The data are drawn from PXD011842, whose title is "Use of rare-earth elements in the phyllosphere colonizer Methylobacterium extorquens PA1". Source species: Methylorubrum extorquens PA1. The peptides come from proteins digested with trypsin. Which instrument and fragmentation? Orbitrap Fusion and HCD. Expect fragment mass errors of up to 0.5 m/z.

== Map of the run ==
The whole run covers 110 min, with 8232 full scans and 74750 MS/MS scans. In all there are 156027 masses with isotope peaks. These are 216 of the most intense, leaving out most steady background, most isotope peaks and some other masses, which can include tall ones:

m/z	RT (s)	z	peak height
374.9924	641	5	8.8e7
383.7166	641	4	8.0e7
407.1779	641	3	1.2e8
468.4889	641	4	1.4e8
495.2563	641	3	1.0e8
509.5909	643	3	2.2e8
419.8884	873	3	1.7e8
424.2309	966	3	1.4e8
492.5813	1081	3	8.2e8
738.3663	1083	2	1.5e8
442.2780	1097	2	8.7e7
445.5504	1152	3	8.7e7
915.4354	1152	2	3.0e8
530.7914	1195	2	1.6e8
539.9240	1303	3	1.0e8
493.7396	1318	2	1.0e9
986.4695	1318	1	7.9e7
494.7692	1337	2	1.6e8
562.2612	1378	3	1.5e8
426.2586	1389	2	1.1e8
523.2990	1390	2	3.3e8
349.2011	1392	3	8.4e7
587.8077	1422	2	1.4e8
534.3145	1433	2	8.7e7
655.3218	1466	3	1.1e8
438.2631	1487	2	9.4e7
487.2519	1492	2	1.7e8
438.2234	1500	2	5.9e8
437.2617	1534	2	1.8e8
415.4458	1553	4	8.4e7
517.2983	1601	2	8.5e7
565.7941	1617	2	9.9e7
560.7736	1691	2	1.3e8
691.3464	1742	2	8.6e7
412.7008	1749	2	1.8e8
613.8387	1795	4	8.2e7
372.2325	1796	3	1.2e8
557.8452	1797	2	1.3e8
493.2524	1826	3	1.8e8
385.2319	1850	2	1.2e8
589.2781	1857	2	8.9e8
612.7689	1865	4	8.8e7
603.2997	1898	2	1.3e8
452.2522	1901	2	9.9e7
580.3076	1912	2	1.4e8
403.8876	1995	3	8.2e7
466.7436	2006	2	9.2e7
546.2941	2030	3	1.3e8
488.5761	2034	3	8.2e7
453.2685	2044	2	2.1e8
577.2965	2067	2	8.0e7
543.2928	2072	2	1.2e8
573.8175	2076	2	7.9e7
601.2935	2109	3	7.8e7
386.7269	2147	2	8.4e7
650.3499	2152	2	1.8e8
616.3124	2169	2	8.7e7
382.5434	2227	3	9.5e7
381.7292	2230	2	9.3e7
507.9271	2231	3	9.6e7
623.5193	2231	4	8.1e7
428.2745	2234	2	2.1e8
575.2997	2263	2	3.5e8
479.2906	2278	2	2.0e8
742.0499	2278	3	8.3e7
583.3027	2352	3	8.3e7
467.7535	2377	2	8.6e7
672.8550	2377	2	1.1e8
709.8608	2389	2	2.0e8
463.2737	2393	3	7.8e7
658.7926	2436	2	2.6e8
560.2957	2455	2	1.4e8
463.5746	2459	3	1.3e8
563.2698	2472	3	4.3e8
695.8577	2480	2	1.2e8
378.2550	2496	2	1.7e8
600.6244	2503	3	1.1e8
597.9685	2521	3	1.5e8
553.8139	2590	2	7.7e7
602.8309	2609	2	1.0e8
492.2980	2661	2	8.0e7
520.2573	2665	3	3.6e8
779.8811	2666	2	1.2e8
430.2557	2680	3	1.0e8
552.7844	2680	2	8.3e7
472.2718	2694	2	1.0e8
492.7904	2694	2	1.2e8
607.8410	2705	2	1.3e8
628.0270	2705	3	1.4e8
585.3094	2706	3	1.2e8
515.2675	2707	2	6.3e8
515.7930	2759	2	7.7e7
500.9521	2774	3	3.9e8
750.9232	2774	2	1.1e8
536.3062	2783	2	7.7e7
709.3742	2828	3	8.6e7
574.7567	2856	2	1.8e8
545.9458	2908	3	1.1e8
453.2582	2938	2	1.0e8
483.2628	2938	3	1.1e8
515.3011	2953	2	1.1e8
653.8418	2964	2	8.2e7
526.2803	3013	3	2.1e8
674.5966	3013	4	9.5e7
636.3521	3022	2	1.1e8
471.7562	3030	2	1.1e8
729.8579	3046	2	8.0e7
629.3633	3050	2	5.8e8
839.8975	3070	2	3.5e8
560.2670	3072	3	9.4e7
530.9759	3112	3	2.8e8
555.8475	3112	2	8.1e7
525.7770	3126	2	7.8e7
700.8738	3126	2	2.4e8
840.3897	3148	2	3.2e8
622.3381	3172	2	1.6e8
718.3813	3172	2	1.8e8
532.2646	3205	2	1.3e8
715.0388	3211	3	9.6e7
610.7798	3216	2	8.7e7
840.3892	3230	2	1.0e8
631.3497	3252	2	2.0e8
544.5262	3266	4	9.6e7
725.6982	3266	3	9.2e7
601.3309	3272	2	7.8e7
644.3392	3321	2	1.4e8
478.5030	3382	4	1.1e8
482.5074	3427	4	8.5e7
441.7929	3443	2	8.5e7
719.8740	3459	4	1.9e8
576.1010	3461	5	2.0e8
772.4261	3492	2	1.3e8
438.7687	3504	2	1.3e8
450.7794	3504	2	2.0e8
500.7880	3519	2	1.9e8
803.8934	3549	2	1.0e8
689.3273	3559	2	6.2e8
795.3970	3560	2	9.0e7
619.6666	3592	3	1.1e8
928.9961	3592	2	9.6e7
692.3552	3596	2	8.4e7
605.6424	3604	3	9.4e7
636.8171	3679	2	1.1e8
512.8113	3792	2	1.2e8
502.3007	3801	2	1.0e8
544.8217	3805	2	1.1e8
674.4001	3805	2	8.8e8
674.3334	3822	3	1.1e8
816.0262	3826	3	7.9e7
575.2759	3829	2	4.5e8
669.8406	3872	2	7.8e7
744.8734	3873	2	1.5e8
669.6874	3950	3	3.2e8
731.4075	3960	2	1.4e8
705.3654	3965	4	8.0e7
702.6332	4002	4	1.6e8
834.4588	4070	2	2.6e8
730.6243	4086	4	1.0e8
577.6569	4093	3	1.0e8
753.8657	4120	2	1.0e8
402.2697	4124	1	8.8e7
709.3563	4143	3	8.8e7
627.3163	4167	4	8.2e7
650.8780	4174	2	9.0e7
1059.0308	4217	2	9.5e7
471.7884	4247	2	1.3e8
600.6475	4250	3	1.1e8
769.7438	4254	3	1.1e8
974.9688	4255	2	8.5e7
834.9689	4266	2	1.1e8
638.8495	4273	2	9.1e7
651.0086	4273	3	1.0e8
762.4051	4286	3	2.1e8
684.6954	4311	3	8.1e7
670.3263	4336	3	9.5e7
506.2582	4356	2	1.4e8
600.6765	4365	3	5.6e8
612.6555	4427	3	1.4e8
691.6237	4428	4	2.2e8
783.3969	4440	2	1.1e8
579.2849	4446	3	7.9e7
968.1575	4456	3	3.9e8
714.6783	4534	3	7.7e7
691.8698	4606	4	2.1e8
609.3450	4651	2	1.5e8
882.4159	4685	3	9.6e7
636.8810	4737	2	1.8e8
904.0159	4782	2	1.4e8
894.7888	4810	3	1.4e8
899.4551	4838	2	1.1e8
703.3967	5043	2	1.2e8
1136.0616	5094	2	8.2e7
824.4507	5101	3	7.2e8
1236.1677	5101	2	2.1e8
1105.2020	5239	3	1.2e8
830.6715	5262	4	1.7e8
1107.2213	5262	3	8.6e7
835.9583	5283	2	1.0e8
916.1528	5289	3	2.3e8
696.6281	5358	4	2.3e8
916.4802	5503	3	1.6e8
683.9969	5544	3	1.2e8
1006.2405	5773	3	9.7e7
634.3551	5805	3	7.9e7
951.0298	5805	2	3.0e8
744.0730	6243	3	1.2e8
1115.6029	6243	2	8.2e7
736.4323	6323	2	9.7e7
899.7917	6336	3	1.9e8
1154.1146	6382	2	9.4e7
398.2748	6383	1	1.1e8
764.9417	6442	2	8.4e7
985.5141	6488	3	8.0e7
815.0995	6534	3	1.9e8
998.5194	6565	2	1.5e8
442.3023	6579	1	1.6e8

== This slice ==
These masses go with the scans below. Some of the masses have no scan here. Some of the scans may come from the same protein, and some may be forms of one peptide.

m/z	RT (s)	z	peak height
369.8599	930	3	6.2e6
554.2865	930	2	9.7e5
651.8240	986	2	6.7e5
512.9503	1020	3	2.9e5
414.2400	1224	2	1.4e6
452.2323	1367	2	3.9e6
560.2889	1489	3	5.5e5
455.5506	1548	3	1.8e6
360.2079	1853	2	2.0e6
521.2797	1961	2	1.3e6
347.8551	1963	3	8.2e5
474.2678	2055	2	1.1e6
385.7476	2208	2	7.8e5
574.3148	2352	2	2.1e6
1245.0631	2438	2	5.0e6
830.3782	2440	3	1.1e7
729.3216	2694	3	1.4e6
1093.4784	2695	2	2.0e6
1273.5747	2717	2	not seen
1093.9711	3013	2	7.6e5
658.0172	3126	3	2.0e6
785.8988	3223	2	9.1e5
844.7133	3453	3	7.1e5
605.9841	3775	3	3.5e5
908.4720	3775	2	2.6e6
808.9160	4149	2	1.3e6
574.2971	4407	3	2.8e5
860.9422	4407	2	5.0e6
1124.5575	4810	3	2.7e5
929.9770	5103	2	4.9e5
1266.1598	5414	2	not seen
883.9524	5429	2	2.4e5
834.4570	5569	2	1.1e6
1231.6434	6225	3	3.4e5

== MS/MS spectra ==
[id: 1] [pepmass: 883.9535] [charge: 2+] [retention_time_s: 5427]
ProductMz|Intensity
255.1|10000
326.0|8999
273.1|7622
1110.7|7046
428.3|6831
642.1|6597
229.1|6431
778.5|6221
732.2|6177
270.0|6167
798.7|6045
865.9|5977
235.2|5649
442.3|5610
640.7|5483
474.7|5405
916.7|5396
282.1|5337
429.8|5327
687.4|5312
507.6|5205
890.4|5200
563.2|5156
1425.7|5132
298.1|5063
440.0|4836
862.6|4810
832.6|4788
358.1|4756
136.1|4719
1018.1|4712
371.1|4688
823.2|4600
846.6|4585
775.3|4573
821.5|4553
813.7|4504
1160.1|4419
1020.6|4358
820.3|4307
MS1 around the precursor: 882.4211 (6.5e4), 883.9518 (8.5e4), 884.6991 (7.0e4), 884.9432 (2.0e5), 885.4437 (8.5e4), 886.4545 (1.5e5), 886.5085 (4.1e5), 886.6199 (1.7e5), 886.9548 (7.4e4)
Fragment matches: 428.3 = b5 | 229.1 = b2 | 778.5 = y8 | 474.7 = y10^2+ | 282.1 = b3-18 | 890.4 = b9 | 136.1 = Imm-Y | 371.1 = b4
Ranked matches: {"EVAAGYEVAVVVSAMSGK": "fairly high"}

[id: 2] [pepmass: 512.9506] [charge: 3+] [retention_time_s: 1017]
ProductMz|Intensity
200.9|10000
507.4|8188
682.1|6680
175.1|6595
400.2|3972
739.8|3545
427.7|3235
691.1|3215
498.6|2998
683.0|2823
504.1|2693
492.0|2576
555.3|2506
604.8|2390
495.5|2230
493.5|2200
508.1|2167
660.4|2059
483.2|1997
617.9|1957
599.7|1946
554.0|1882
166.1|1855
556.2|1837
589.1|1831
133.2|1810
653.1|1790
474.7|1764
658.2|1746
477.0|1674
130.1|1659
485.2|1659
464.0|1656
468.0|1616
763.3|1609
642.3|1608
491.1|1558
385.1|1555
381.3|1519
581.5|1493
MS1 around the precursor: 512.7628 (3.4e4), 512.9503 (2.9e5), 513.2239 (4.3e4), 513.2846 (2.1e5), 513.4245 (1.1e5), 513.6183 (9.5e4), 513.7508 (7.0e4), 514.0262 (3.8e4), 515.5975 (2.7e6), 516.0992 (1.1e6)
Fragment matches: 507.4 = prec-18^3+ | 682.1 = b13^2+ | 175.1 = y1 | 427.7 = b8^2+ | 691.1 = y13^2+ | 492.0 = b9^2+ | 555.3 = y5 | 589.1 = b11^2+ | 477.0 = y8^2+ | 385.1 = b4 or y10^3+
Ranked matches: {"RGGNISLRQPPGER": "high"}

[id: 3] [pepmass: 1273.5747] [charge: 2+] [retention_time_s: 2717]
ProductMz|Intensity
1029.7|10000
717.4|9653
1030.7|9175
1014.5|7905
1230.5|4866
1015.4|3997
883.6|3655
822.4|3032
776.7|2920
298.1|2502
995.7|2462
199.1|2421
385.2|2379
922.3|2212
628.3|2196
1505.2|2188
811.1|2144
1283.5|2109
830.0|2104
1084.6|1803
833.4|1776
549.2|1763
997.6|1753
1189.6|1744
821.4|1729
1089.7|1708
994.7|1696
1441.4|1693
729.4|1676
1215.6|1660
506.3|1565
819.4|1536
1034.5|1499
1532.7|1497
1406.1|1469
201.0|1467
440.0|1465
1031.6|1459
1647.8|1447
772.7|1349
Fragment matches: 717.4 = y7 | 1014.5 = y10 | 1015.4 = y10 M+1 | 549.2 = y5 | 997.6 = y10-17 | 819.4 = b7 | 1034.5 = b10 | 1532.7 = b15
Ranked matches: {"(cam)-FRENGSAGASQVEAAPEAPASEENA": "very low"}

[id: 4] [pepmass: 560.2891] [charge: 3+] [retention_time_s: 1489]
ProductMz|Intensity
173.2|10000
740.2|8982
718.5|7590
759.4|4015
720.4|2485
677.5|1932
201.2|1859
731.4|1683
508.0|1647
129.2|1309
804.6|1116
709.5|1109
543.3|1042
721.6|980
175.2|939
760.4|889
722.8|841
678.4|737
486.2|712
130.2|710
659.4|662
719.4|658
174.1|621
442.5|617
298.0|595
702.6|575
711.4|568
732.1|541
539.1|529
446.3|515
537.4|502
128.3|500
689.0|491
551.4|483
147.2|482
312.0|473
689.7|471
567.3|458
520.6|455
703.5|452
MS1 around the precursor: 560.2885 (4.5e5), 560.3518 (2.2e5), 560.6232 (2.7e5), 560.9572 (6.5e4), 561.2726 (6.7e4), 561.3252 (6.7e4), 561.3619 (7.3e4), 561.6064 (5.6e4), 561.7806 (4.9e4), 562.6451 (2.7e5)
Fragment matches: none
Ranked matches: unidentified

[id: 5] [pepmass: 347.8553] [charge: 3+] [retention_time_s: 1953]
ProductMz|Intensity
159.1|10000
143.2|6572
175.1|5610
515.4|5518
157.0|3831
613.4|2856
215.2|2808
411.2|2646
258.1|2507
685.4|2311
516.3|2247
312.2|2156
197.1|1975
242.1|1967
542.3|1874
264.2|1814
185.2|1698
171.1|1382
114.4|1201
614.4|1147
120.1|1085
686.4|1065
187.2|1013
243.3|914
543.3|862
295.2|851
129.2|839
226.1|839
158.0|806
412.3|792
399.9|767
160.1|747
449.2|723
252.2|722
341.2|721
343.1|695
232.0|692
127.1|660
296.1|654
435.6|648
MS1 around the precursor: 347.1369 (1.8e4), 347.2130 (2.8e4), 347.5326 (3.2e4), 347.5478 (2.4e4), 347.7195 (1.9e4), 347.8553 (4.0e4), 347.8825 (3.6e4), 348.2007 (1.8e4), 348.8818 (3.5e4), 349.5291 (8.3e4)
Fragment matches: 159.1 = a2 | 175.1 = y1 | 157.0 = y1-18 or y2^2+ | 613.4 = y5 | 215.2 = b4^2+ | 411.2 = y3 | 312.2 = y2 | 542.3 = y4 | 614.4 = y5 M+1 | 187.2 = b2 | 543.3 = y4 M+1 | 295.2 = y2-17 | 412.3 = y3 M+1
Ranked matches: {"SVELAMVHR": "high"}

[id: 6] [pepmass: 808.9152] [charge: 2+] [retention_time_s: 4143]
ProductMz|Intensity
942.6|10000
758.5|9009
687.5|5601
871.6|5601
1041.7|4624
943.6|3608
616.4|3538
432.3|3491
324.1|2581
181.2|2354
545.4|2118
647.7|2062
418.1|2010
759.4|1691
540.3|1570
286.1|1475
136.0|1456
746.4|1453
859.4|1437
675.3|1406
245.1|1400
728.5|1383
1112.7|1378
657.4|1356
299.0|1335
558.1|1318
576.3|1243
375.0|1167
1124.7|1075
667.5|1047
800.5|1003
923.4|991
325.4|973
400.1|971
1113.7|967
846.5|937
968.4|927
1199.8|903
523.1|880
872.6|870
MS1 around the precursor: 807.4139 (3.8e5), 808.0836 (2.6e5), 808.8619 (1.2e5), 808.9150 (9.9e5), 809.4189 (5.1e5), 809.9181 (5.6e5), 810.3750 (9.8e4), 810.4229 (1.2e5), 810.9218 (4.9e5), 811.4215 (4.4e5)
Fragment matches: 942.6 = y10 | 758.5 = y8 | 687.5 = y7 | 871.6 = y9 | 1041.7 = y11 | 943.6 = y10 M+1 | 616.4 = y6 | 432.3 = y4 | 545.4 = y5 | 418.1 = b5 | 759.4 = y8 M+1 | 746.4 = b9 | 859.4 = b10 | 675.3 = b8 | 728.5 = b9-18 | 1112.7 = y12 | 657.4 = b8-18 | 299.0 = b4-18 | 558.1 = b7-18 | 576.3 = b7 | 400.1 = b5-18 | 1113.7 = y12 M+1 | 1199.8 = y13 | 872.6 = y9 M+1
Ranked matches: {"GGSDTSAVAIAAAIGAER": "high"}

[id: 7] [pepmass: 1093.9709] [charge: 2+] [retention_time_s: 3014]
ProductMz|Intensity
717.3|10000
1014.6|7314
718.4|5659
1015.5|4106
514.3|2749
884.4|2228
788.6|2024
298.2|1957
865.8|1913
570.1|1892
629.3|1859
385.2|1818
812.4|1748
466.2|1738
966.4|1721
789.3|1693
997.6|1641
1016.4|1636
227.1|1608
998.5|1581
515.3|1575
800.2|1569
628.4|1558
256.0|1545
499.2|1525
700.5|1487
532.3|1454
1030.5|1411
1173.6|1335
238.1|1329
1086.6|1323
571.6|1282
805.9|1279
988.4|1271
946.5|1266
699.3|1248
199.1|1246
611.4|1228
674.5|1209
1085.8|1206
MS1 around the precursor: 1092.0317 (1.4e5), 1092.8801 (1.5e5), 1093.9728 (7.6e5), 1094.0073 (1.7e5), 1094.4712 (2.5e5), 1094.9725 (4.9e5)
Fragment matches: 717.3 = y7 | 1014.6 = y10 | 718.4 = y7 M+1 | 1015.5 = y10 M+1 | 884.4 = b10-18 | 788.6 = y8 | 997.6 = y10-17 | 227.1 = b2-18 | 700.5 = y7-17 | 532.3 = y5-17 | 1173.6 = b13 | 699.3 = y7-18
Ranked matches: {"EN(deam)GSAGASQVEAAPEAPASEENA": "low"}

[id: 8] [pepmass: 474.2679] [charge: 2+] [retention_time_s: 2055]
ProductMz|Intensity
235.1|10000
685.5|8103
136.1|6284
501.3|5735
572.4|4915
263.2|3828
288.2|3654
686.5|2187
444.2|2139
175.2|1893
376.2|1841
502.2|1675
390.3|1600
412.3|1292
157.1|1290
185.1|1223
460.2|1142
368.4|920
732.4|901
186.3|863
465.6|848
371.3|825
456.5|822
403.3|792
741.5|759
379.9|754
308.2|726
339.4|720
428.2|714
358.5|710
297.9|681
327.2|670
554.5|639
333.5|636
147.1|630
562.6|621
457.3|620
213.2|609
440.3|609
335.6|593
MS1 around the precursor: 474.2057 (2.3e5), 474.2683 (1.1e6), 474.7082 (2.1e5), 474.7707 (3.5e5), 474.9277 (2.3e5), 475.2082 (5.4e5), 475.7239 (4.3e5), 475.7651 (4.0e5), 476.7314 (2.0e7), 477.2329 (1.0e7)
Fragment matches: 235.1 = a2 | 685.5 = y7 | 501.3 = y5 | 572.4 = y6 | 263.2 = b2 | 686.5 = y7 M+1 | 444.2 = y4 | 175.2 = y1 | 376.2 = b3 | 502.2 = y5 M+1 | 157.1 = y1-18 | 465.6 = prec-18^2+ | 554.5 = y6-18
Ranked matches: {"YVLAGPTAR": "high"}

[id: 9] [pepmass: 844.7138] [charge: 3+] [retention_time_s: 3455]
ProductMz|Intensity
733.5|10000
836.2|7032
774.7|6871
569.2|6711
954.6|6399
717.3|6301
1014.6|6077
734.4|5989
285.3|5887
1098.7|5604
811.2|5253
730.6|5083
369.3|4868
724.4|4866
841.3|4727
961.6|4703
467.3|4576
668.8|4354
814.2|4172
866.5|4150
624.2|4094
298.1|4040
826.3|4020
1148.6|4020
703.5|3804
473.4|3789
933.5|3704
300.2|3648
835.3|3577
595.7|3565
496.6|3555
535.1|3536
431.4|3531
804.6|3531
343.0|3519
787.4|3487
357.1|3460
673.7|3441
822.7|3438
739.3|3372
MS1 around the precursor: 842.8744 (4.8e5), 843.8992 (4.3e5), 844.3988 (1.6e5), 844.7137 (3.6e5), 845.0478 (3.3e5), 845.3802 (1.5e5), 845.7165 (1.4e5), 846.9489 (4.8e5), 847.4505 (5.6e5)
Fragment matches: 717.3 = y7 | 1014.6 = y10 | 724.4 = b14^2+ | 467.3 = b9^2+ | 624.2 = b12^2+ | 1148.6 = b11 | 933.5 = b9
Ranked matches: {"(carb)-FRENGSAGASQVEAAPEAPASEENA": "very low"}

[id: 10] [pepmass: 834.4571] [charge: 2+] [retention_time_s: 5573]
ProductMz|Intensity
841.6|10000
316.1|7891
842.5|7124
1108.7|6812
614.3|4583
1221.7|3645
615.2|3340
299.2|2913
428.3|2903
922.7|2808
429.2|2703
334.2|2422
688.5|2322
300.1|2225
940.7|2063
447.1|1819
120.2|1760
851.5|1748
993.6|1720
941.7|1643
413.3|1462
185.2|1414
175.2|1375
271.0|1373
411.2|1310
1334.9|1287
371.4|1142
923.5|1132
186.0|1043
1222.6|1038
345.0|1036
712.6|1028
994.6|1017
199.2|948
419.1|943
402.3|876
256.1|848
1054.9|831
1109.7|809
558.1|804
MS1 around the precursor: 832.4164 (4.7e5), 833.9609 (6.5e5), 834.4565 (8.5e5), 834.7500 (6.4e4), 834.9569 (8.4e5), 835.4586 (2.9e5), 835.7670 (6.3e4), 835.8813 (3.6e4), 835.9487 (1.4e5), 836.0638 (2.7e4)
Fragment matches: 316.1 = b3-18 | 1108.7 = y10 | 1221.7 = y11 | 922.7 = y8 | 334.2 = b3 | 688.5 = y6 | 851.5 = y7 | 993.6 = y9 | 175.2 = y1 | 1334.9 = y12 | 923.5 = y8 M+1 | 1222.6 = y11 M+1 | 994.6 = y9 M+1 | 1109.7 = y10 M+1
Ranked matches: {"FSVLIDAAYTELAVR": "high"}

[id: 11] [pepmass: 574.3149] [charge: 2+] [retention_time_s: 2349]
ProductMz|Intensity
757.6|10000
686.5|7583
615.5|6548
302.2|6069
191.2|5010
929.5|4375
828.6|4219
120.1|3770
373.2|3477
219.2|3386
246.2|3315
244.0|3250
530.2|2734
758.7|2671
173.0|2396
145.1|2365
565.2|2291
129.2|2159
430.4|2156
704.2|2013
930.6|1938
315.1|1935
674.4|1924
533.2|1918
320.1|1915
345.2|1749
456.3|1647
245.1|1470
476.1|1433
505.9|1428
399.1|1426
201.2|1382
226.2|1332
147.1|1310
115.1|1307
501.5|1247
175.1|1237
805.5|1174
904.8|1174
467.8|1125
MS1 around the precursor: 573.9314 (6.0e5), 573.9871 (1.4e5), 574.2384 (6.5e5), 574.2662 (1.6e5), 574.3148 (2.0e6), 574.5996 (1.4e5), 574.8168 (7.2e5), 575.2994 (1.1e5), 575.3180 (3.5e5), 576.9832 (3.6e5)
Fragment matches: 757.6 = y8 | 686.5 = y7 | 615.5 = y6 | 302.2 = b3-18 | 191.2 = a2 | 929.5 = y10 | 828.6 = y9 | 120.1 = Imm-F | 373.2 = b4-18 | 219.2 = b2 | 246.2 = y2 | 758.7 = y8 M+1 | 430.4 = y4 | 930.6 = y10 M+1 | 533.2 = b6 | 320.1 = b3 | 201.2 = b2-18 | 501.5 = y5 | 175.1 = y1
Ranked matches: {"AFTAAANAAIAR": "high"}

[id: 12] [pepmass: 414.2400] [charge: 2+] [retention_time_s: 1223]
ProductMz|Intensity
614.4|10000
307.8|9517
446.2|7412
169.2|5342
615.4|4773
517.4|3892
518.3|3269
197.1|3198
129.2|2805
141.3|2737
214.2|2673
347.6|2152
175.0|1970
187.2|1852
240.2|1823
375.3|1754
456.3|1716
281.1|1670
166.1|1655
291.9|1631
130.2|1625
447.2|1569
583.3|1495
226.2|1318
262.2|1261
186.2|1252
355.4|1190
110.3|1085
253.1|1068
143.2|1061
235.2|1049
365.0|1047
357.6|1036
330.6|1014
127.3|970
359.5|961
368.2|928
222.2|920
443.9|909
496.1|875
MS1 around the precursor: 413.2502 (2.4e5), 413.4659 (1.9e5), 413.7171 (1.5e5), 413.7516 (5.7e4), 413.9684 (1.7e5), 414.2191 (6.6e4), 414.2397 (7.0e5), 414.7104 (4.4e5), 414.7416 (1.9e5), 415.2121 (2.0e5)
Fragment matches: 614.4 = y6 | 307.8 = y6^2+ | 446.2 = y4 | 615.4 = y6 M+1 | 517.4 = y5 | 197.1 = b2-17 | 214.2 = b2 | 175.0 = y1 | 375.3 = y3 | 447.2 = y4 M+1 | 262.2 = y2 | 186.2 = a2
Ranked matches: {"VNPAAISR": "high"}

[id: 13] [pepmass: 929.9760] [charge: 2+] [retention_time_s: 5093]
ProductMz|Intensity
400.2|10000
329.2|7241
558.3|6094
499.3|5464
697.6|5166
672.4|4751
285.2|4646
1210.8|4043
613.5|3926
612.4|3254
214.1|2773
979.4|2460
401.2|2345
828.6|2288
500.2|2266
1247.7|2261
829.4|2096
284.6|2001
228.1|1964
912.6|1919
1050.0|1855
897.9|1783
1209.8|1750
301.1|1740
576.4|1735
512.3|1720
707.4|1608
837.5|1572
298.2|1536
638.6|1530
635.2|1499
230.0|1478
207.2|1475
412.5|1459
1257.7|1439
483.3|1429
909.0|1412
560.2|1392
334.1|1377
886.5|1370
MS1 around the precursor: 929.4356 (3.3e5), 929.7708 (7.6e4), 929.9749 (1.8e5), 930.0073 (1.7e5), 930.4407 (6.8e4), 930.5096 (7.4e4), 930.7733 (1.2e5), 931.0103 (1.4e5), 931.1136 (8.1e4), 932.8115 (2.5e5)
Fragment matches: 400.2 = b4 | 329.2 = b3 | 558.3 = y5 | 499.3 = b5 | 672.4 = y6 | 612.4 = b6 | 214.1 = y2-18 | 401.2 = b4 M+1 | 828.6 = y8 | 500.2 = b5 M+1 | 1247.7 = y12 | 301.1 = a3 | 230.0 = b2
Ranked matches: {"(carb)-GEVAVISGFQGVNPQTGR": "low"}

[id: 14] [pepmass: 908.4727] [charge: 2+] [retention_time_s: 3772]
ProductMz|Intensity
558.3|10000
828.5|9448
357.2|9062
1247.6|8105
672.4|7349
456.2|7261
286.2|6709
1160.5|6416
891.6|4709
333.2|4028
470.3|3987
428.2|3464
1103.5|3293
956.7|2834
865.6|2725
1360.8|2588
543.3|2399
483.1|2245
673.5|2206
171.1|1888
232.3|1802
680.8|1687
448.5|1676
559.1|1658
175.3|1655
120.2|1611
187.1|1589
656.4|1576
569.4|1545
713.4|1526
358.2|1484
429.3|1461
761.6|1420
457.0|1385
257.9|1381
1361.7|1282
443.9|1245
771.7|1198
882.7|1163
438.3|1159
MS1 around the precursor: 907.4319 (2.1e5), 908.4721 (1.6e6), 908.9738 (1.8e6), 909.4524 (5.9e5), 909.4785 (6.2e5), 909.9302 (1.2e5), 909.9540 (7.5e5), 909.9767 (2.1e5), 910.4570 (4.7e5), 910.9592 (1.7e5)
Fragment matches: 558.3 = y5 | 828.5 = y8 | 357.2 = b4 | 1247.6 = y12 | 672.4 = y6 | 456.2 = b5 | 286.2 = b3 | 1160.5 = y11 | 333.2 = y3 | 428.2 = a5 | 1103.5 = y10 | 956.7 = y9 | 1360.8 = y13 | 543.3 = y10-18^2+ | 673.5 = y6 M+1 | 232.3 = y2 | 680.8 = y13^2+ | 175.3 = y1 | 120.2 = Imm-F | 187.1 = b2 | 656.4 = b7 | 569.4 = b6 | 713.4 = b8 | 358.2 = b4 M+1 | 457.0 = b5 M+1 | 1361.7 = y13 M+1 | 438.3 = b5-18
Ranked matches: {"GEVAVISGFQGVNPQTGR": "high"}

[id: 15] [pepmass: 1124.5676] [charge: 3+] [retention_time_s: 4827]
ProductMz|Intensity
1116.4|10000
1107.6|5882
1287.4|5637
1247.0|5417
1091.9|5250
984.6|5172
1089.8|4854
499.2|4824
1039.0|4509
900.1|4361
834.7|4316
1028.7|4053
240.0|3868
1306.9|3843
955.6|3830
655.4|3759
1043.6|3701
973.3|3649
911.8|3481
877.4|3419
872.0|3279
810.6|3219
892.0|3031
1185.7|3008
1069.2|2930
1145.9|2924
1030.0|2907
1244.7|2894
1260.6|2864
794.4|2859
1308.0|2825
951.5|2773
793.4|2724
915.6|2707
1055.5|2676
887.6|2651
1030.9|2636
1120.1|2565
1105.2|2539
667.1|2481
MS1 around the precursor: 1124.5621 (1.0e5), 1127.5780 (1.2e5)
Fragment matches: none
Ranked matches: no peptide assigned

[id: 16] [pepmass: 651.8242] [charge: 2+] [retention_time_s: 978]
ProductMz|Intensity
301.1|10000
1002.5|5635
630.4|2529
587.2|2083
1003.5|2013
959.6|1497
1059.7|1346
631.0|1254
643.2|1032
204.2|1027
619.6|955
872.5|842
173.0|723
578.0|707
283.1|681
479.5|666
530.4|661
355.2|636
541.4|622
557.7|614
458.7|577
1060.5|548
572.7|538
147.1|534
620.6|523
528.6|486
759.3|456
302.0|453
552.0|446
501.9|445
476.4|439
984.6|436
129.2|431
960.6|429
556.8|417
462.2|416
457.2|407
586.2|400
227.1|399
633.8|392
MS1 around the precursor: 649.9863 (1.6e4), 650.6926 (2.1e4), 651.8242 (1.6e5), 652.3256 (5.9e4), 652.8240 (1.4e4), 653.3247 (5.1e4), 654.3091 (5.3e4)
Fragment matches: 301.1 = y3 or b3 | 1002.5 = y10 | 587.2 = y12^2+ | 1003.5 = y10 M+1 | 1059.7 = y11 | 643.2 = prec-18^2+ | 204.2 = y2 | 283.1 = b3-18 | 530.4 = y11^2+ | 1060.5 = y11 M+1 | 147.1 = y1 | 759.3 = b8 | 129.2 = y1-18 | 227.1 = b2-17
Ranked matches: {"(carb)-SIGSTGGRQDPGK": "fairly high"}

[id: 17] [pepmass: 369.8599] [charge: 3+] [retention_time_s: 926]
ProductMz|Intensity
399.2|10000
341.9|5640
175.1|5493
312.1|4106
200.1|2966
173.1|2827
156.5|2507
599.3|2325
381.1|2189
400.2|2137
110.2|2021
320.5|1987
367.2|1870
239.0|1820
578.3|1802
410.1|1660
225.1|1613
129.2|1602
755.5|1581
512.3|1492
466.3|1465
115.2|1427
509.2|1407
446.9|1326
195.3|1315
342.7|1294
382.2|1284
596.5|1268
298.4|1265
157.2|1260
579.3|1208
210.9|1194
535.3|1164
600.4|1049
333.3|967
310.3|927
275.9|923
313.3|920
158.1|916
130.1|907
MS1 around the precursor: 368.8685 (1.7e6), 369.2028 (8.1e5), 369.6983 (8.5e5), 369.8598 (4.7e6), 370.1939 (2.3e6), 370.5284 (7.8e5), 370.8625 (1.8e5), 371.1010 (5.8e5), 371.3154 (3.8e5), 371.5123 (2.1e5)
Fragment matches: 399.2 = y3 | 175.1 = y1 | 312.1 = y2 | 599.3 = y5 | 400.2 = y3 M+1 | 110.2 = Imm-H | 578.3 = b6-18 | 410.1 = b4 | 755.5 = y7 | 512.3 = y4 | 115.2 = b1 | 509.2 = b5 | 446.9 = y8^2+ | 157.2 = y1-18 | 600.4 = y5 M+1
Ranked matches: {"(carb)-ATHGVSISHR": "fairly high"}

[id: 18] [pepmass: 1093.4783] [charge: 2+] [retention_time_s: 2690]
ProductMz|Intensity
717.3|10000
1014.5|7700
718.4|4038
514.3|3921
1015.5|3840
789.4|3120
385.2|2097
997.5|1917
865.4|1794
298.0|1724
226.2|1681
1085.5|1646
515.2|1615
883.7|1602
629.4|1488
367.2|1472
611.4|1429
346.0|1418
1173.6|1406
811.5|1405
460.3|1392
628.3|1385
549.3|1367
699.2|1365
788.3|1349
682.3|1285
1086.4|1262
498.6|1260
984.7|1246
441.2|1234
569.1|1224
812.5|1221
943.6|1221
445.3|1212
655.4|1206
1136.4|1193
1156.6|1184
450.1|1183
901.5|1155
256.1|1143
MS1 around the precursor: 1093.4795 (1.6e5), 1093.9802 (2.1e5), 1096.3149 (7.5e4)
Fragment matches: 717.3 = y7 | 1014.5 = y10 | 718.4 = y7 M+1 | 1015.5 = y10 M+1 | 997.5 = y10-17 | 226.2 = b2-18 | 1085.5 = y11 | 549.3 = y5 | 699.2 = y7-18 | 788.3 = y8 | 1086.4 = y11 M+1 | 441.2 = b5-18 | 1156.6 = y12 | 901.5 = b10
Ranked matches: {"ENGSAGASQVEAAPEAPASEENA": "fairly high"}

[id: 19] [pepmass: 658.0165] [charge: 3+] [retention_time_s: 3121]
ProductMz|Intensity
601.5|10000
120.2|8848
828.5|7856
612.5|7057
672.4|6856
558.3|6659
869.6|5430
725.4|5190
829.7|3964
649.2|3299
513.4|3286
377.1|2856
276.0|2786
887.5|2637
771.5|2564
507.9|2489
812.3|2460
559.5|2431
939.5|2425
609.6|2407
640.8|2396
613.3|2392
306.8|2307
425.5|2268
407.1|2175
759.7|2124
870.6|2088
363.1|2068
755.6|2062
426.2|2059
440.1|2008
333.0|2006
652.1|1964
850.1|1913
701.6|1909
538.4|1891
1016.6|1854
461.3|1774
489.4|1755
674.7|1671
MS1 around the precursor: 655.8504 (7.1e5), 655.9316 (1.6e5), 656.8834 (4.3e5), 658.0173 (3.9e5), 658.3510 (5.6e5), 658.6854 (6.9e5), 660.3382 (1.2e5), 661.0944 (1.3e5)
Against scan 14, this peptide measures about 156.10 Da heavier. The peaks in common include that scan's y5, y6 and y8. Shifted by that mass: that scan's b4 to 513.4 (b5 here), b5 to 612.5 (b6 here), b6 to 725.4 (b7 here), b8 to 869.6 (b9 here).
Fragment matches: 601.5 = b12^2+ | 120.2 = Imm-F | 828.5 = y8 | 612.5 = b6 | 672.4 = y6 | 558.3 = y5 | 869.6 = b9 | 725.4 = b7 | 829.7 = y8 M+1 | 513.4 = b5 | 771.5 = y7 | 559.5 = y5 M+1 | 939.5 = y9-17 | 613.3 = b6 M+1 | 306.8 = b6^2+ | 407.1 = b8^2+ | 870.6 = b9 M+1 | 652.1 = prec-18^3+ | 1016.6 = b10 | 461.3 = y4
Ranked matches: {"RGEVAVISGFQGVNPQTGR": "high"}

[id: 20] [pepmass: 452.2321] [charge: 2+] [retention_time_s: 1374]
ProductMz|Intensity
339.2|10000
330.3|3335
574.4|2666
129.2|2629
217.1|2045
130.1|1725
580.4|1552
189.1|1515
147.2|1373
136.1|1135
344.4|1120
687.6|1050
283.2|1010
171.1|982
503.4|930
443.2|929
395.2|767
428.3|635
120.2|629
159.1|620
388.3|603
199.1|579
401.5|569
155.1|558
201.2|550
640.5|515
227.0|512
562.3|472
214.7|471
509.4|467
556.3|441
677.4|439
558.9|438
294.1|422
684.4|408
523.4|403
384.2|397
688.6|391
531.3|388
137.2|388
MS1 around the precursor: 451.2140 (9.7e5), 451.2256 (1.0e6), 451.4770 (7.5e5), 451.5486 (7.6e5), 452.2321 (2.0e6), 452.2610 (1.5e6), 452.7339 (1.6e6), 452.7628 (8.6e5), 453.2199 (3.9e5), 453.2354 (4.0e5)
Fragment matches: 339.2 = y6^2+ | 330.3 = y6-18^2+ | 129.2 = y1-18 | 580.4 = y5 | 147.2 = y1 | 443.2 = prec-18^2+ | 395.2 = y3 | 120.2 = Imm-F | 199.1 = a2 | 227.0 = b2 | 562.3 = y5-18 | 509.4 = b5 | 677.4 = y6 | 294.1 = y2 | 523.4 = y4
Ranked matches: {"(pyro)-QDPGKTFK": "fairly high"}

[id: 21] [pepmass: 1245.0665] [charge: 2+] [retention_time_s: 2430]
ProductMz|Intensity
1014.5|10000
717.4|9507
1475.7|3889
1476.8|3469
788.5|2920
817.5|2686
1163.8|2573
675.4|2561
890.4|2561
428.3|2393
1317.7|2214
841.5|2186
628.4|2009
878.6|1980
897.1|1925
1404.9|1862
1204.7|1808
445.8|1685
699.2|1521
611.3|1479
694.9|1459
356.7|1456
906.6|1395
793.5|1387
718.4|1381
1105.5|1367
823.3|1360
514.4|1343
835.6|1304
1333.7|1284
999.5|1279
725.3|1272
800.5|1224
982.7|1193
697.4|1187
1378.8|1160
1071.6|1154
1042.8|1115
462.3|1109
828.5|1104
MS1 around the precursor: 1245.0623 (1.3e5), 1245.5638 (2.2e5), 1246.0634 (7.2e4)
Against scan 18, this peptide measures about 303.18 Da heavier. Shared peaks include scan 18's y7, y8 and y10. Shifted by that mass: scan 18's b10 to 1204.7 (b12 here).
Fragment matches: 1014.5 = y10 | 717.4 = y7 | 1475.7 = b15 | 1476.8 = b15 M+1 | 788.5 = y8 | 890.4 = b9 | 1404.9 = b14 | 1204.7 = b12 | 718.4 = y7 M+1 | 1105.5 = b11 | 1333.7 = b13 | 462.3 = y4
Ranked matches: {"FRENGSAGASQVEAAPEAPASEENA": "fairly high"}

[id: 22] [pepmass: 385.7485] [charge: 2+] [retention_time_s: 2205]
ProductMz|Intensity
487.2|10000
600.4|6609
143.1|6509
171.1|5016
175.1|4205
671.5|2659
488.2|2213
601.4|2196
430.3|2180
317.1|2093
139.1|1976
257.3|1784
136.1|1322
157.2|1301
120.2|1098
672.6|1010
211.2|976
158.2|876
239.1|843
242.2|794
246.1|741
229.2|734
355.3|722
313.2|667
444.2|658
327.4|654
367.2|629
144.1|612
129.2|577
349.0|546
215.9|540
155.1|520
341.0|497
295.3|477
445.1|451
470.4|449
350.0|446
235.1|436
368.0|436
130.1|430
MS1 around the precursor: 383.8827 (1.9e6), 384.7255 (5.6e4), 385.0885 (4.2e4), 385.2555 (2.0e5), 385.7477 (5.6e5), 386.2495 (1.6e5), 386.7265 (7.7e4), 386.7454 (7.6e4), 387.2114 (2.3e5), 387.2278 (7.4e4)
Fragment matches: 487.2 = y5 | 600.4 = y6 | 143.1 = a2 | 171.1 = b2 | 175.1 = y1 | 671.5 = y7 | 488.2 = y5 M+1 | 601.4 = y6 M+1 | 430.3 = y4 | 317.1 = y3 | 157.2 = y1-18 | 672.6 = y7 M+1 | 246.1 = y2 | 229.2 = y2-17 | 313.2 = a4
Ranked matches: {"VALGLAAR": "high"}

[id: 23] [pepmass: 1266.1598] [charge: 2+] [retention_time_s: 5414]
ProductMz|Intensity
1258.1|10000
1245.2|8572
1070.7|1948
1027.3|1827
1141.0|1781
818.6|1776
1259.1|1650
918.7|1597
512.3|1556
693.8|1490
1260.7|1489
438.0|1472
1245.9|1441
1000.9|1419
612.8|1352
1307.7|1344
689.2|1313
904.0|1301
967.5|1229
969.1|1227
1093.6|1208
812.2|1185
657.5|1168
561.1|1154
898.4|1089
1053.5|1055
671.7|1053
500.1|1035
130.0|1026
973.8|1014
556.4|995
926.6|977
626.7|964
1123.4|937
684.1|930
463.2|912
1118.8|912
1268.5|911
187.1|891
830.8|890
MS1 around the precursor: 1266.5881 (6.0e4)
Fragment matches: none
Ranked matches: no peptide assigned

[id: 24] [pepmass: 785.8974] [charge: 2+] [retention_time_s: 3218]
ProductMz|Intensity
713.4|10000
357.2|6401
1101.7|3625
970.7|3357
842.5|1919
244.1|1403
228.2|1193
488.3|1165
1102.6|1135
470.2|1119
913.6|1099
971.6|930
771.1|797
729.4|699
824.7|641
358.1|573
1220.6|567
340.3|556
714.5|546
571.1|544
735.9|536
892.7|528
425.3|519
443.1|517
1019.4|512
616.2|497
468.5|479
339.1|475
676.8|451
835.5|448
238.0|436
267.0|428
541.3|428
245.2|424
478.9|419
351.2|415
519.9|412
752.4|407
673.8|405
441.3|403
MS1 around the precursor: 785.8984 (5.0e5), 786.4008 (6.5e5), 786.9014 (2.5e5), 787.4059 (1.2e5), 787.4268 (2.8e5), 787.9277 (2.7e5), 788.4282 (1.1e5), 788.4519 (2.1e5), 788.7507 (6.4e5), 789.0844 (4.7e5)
Fragment matches: 713.4 = y7 | 357.2 = b3 | 1101.7 = y11 | 970.7 = y10 | 842.5 = y8 | 228.2 = b2 | 1102.6 = y11 M+1 | 470.2 = b4 | 913.6 = y9 | 971.6 = y10 M+1 | 729.4 = b7 | 358.1 = b3 M+1 | 340.3 = b3-17 | 714.5 = y7 M+1 | 616.2 = y6 | 339.1 = b3-18
Ranked matches: {"INEIMGAEPPGSSLR": "high"}

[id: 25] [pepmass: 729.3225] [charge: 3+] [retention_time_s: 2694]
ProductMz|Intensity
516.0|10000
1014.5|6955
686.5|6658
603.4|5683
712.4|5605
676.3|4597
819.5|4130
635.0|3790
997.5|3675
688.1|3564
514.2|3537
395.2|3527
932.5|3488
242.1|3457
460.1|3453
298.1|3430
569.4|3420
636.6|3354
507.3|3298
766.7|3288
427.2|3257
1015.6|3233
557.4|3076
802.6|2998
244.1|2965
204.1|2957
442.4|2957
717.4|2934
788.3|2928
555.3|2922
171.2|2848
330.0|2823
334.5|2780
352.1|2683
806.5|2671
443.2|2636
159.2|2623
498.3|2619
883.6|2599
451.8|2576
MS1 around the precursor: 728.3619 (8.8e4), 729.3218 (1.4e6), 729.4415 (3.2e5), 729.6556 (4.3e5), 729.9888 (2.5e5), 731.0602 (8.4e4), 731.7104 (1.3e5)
Same neutral mass as scan 18, at another charge and at about the same time. Recurring here: that scan's y7, y8 and y10.
Fragment matches: 516.0 = b11^2+ | 1014.5 = y10 | 819.5 = b18^2+ | 1015.6 = y10 M+1 | 244.1 = b2 | 204.1 = y2 | 717.4 = y7 | 788.3 = y8 | 498.3 = b6-18
Ranked matches: {"ENGSAGASQVEAAPEAPASEENA": "fairly high"}

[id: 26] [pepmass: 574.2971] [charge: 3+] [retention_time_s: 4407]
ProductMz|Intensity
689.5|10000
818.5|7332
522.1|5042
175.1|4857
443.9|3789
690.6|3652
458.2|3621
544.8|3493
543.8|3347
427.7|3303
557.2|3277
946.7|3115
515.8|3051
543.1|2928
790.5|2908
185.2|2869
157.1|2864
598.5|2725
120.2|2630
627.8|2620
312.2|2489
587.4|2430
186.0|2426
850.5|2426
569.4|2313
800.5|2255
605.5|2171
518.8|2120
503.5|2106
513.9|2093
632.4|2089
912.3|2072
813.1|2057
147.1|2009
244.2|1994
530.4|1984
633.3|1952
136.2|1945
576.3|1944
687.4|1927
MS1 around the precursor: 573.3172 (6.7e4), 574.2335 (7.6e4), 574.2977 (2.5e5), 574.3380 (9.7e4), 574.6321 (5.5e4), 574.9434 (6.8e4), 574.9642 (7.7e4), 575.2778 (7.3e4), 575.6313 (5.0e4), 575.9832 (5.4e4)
Fragment matches: 689.5 = y7 | 818.5 = y8 | 690.6 = y7 M+1 | 458.2 = b4 | 790.5 = b7 | 120.2 = Imm-F | 312.2 = b3-18 | 587.4 = b5-18 | 605.5 = b5 | 632.4 = y6 | 147.1 = y1 | 530.4 = y10^2+ | 687.4 = y13-18^2+
Ranked matches: {"DTIQFGQIEGATDVVK": "high"}

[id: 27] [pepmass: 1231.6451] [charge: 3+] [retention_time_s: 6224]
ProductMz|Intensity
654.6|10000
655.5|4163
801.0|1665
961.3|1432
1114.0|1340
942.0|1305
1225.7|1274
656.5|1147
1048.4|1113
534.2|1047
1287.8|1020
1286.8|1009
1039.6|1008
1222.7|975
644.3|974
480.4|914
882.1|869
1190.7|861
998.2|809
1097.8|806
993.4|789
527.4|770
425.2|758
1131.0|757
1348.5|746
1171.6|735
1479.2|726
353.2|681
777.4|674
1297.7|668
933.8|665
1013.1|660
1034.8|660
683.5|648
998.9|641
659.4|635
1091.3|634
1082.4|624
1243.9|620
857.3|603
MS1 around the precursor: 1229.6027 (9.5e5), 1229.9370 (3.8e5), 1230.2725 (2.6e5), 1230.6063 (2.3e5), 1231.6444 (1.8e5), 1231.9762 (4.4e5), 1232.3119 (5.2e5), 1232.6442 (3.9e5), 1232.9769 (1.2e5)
Fragment matches: 654.6 = y6 | 655.5 = y6 M+1 | 801.0 = b16^2+ | 1225.7 = prec-18^3+ | 1048.4 = b20^2+ | 1286.8 = y11 | 644.3 = y11^2+ | 480.4 = b5-17 | 1097.8 = b21^2+ | 1171.6 = y10-18 | 1297.7 = a13
Ranked matches: {"VIVGKPTSPTPTFSGMMEYAVVNPSWYVPPSILK": "low"}

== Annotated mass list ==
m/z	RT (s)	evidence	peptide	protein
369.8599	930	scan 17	(carb)-ATHGVSISHR	rplC
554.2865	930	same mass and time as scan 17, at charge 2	(carb)-ATHGVSISHR	rplC
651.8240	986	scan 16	(carb)-SIGSTGGRQDPGK	rplC
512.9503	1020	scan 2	RGGNISLRQPPGER	L,D-transpeptidase family protein (A0AAX3WBC5)
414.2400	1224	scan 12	VNPAAISR	L,D-transpeptidase family protein (A0AAX3WBC5)
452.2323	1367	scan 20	(pyro)-QDPGKTFK	rplC
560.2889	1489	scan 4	unknown	-
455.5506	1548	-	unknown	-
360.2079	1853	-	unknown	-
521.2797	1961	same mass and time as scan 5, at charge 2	SVELAMVHR	ask
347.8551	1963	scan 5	SVELAMVHR	ask
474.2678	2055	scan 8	YVLAGPTAR	TetR/AcrR family transcriptional regulator (A0AAX3WG54)
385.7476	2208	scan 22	VALGLAAR	L,D-transpeptidase family protein (A0AAX3WBC5)
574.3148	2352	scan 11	AFTAAANAAIAR	L,D-transpeptidase family protein (A0AAX3WBC5)
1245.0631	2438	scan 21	FRENGSAGASQVEAAPEAPASEENA	rplC
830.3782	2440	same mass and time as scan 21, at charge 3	FRENGSAGASQVEAAPEAPASEENA	rplC
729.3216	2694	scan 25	ENGSAGASQVEAAPEAPASEENA	rplC
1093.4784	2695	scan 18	ENGSAGASQVEAAPEAPASEENA	rplC
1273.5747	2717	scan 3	(cam)-FRENGSAGASQVEAAPEAPASEENA (only a guess)	rplC, if the peptide is right
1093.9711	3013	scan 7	EN(deam)GSAGASQVEAAPEAPASEENA (uncertain)	rplC, if the peptide is right
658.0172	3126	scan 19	RGEVAVISGFQGVNPQTGR	ask
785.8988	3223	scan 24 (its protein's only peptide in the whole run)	INEIMGAEPPGSSLR	Heme biosynthesis protein HemY (A0A1S1NY36) (rests on one peptide)
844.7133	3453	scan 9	(carb)-FRENGSAGASQVEAAPEAPASEENA (only a guess)	rplC, if the peptide is right
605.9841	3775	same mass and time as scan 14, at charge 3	GEVAVISGFQGVNPQTGR	ask
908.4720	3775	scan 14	GEVAVISGFQGVNPQTGR	ask
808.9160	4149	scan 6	GGSDTSAVAIAAAIGAER	ask
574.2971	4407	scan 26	DTIQFGQIEGATDVVK	ask
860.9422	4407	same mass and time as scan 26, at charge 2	DTIQFGQIEGATDVVK	ask
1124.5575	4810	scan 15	unknown	-
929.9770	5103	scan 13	(carb)-GEVAVISGFQGVNPQTGR (only a guess)	ask, if the peptide is right
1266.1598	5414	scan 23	unknown	-
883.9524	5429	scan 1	EVAAGYEVAVVVSAMSGK	ask
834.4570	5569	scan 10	FSVLIDAAYTELAVR	ask
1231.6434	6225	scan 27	VIVGKPTSPTPTFSGMMEYAVVNPSWYVPPSILK (uncertain)	L,D-transpeptidase family protein (A0AAX3WBC5), if the peptide is right

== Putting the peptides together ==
- Scans 1, 5, 6, 10, 14, 19 and 26: 7 peptides of Aspartokinase (ask, A0A2N9AWV4, Methylorubrum extorquens). These scans cover residues 29-46, 127-145, 152-169, 216-224, 332-347 and 386-400 of its 411 residues. Scan 13 may belong here too.
- Scans 2, 11, 12 and 22: 4 peptides of L,D-transpeptidase family protein (KEC54_15465, A0AAX3WBC5, Methylorubrum extorquens). These scans cover residues 142-153, 207-214, 455-468 and 577-584 of its 648 residues. Scan 27 may belong here too.
- Scans 16, 17, 18, 20, 21 and 25: 5 peptides of Large ribosomal subunit protein uL3 (rplC, A9W4Q1, Methylorubrum extorquens). These scans cover residues 133-158 and 222-246 of its 246 residues. Scans 3, 7 and 9 may belong here too.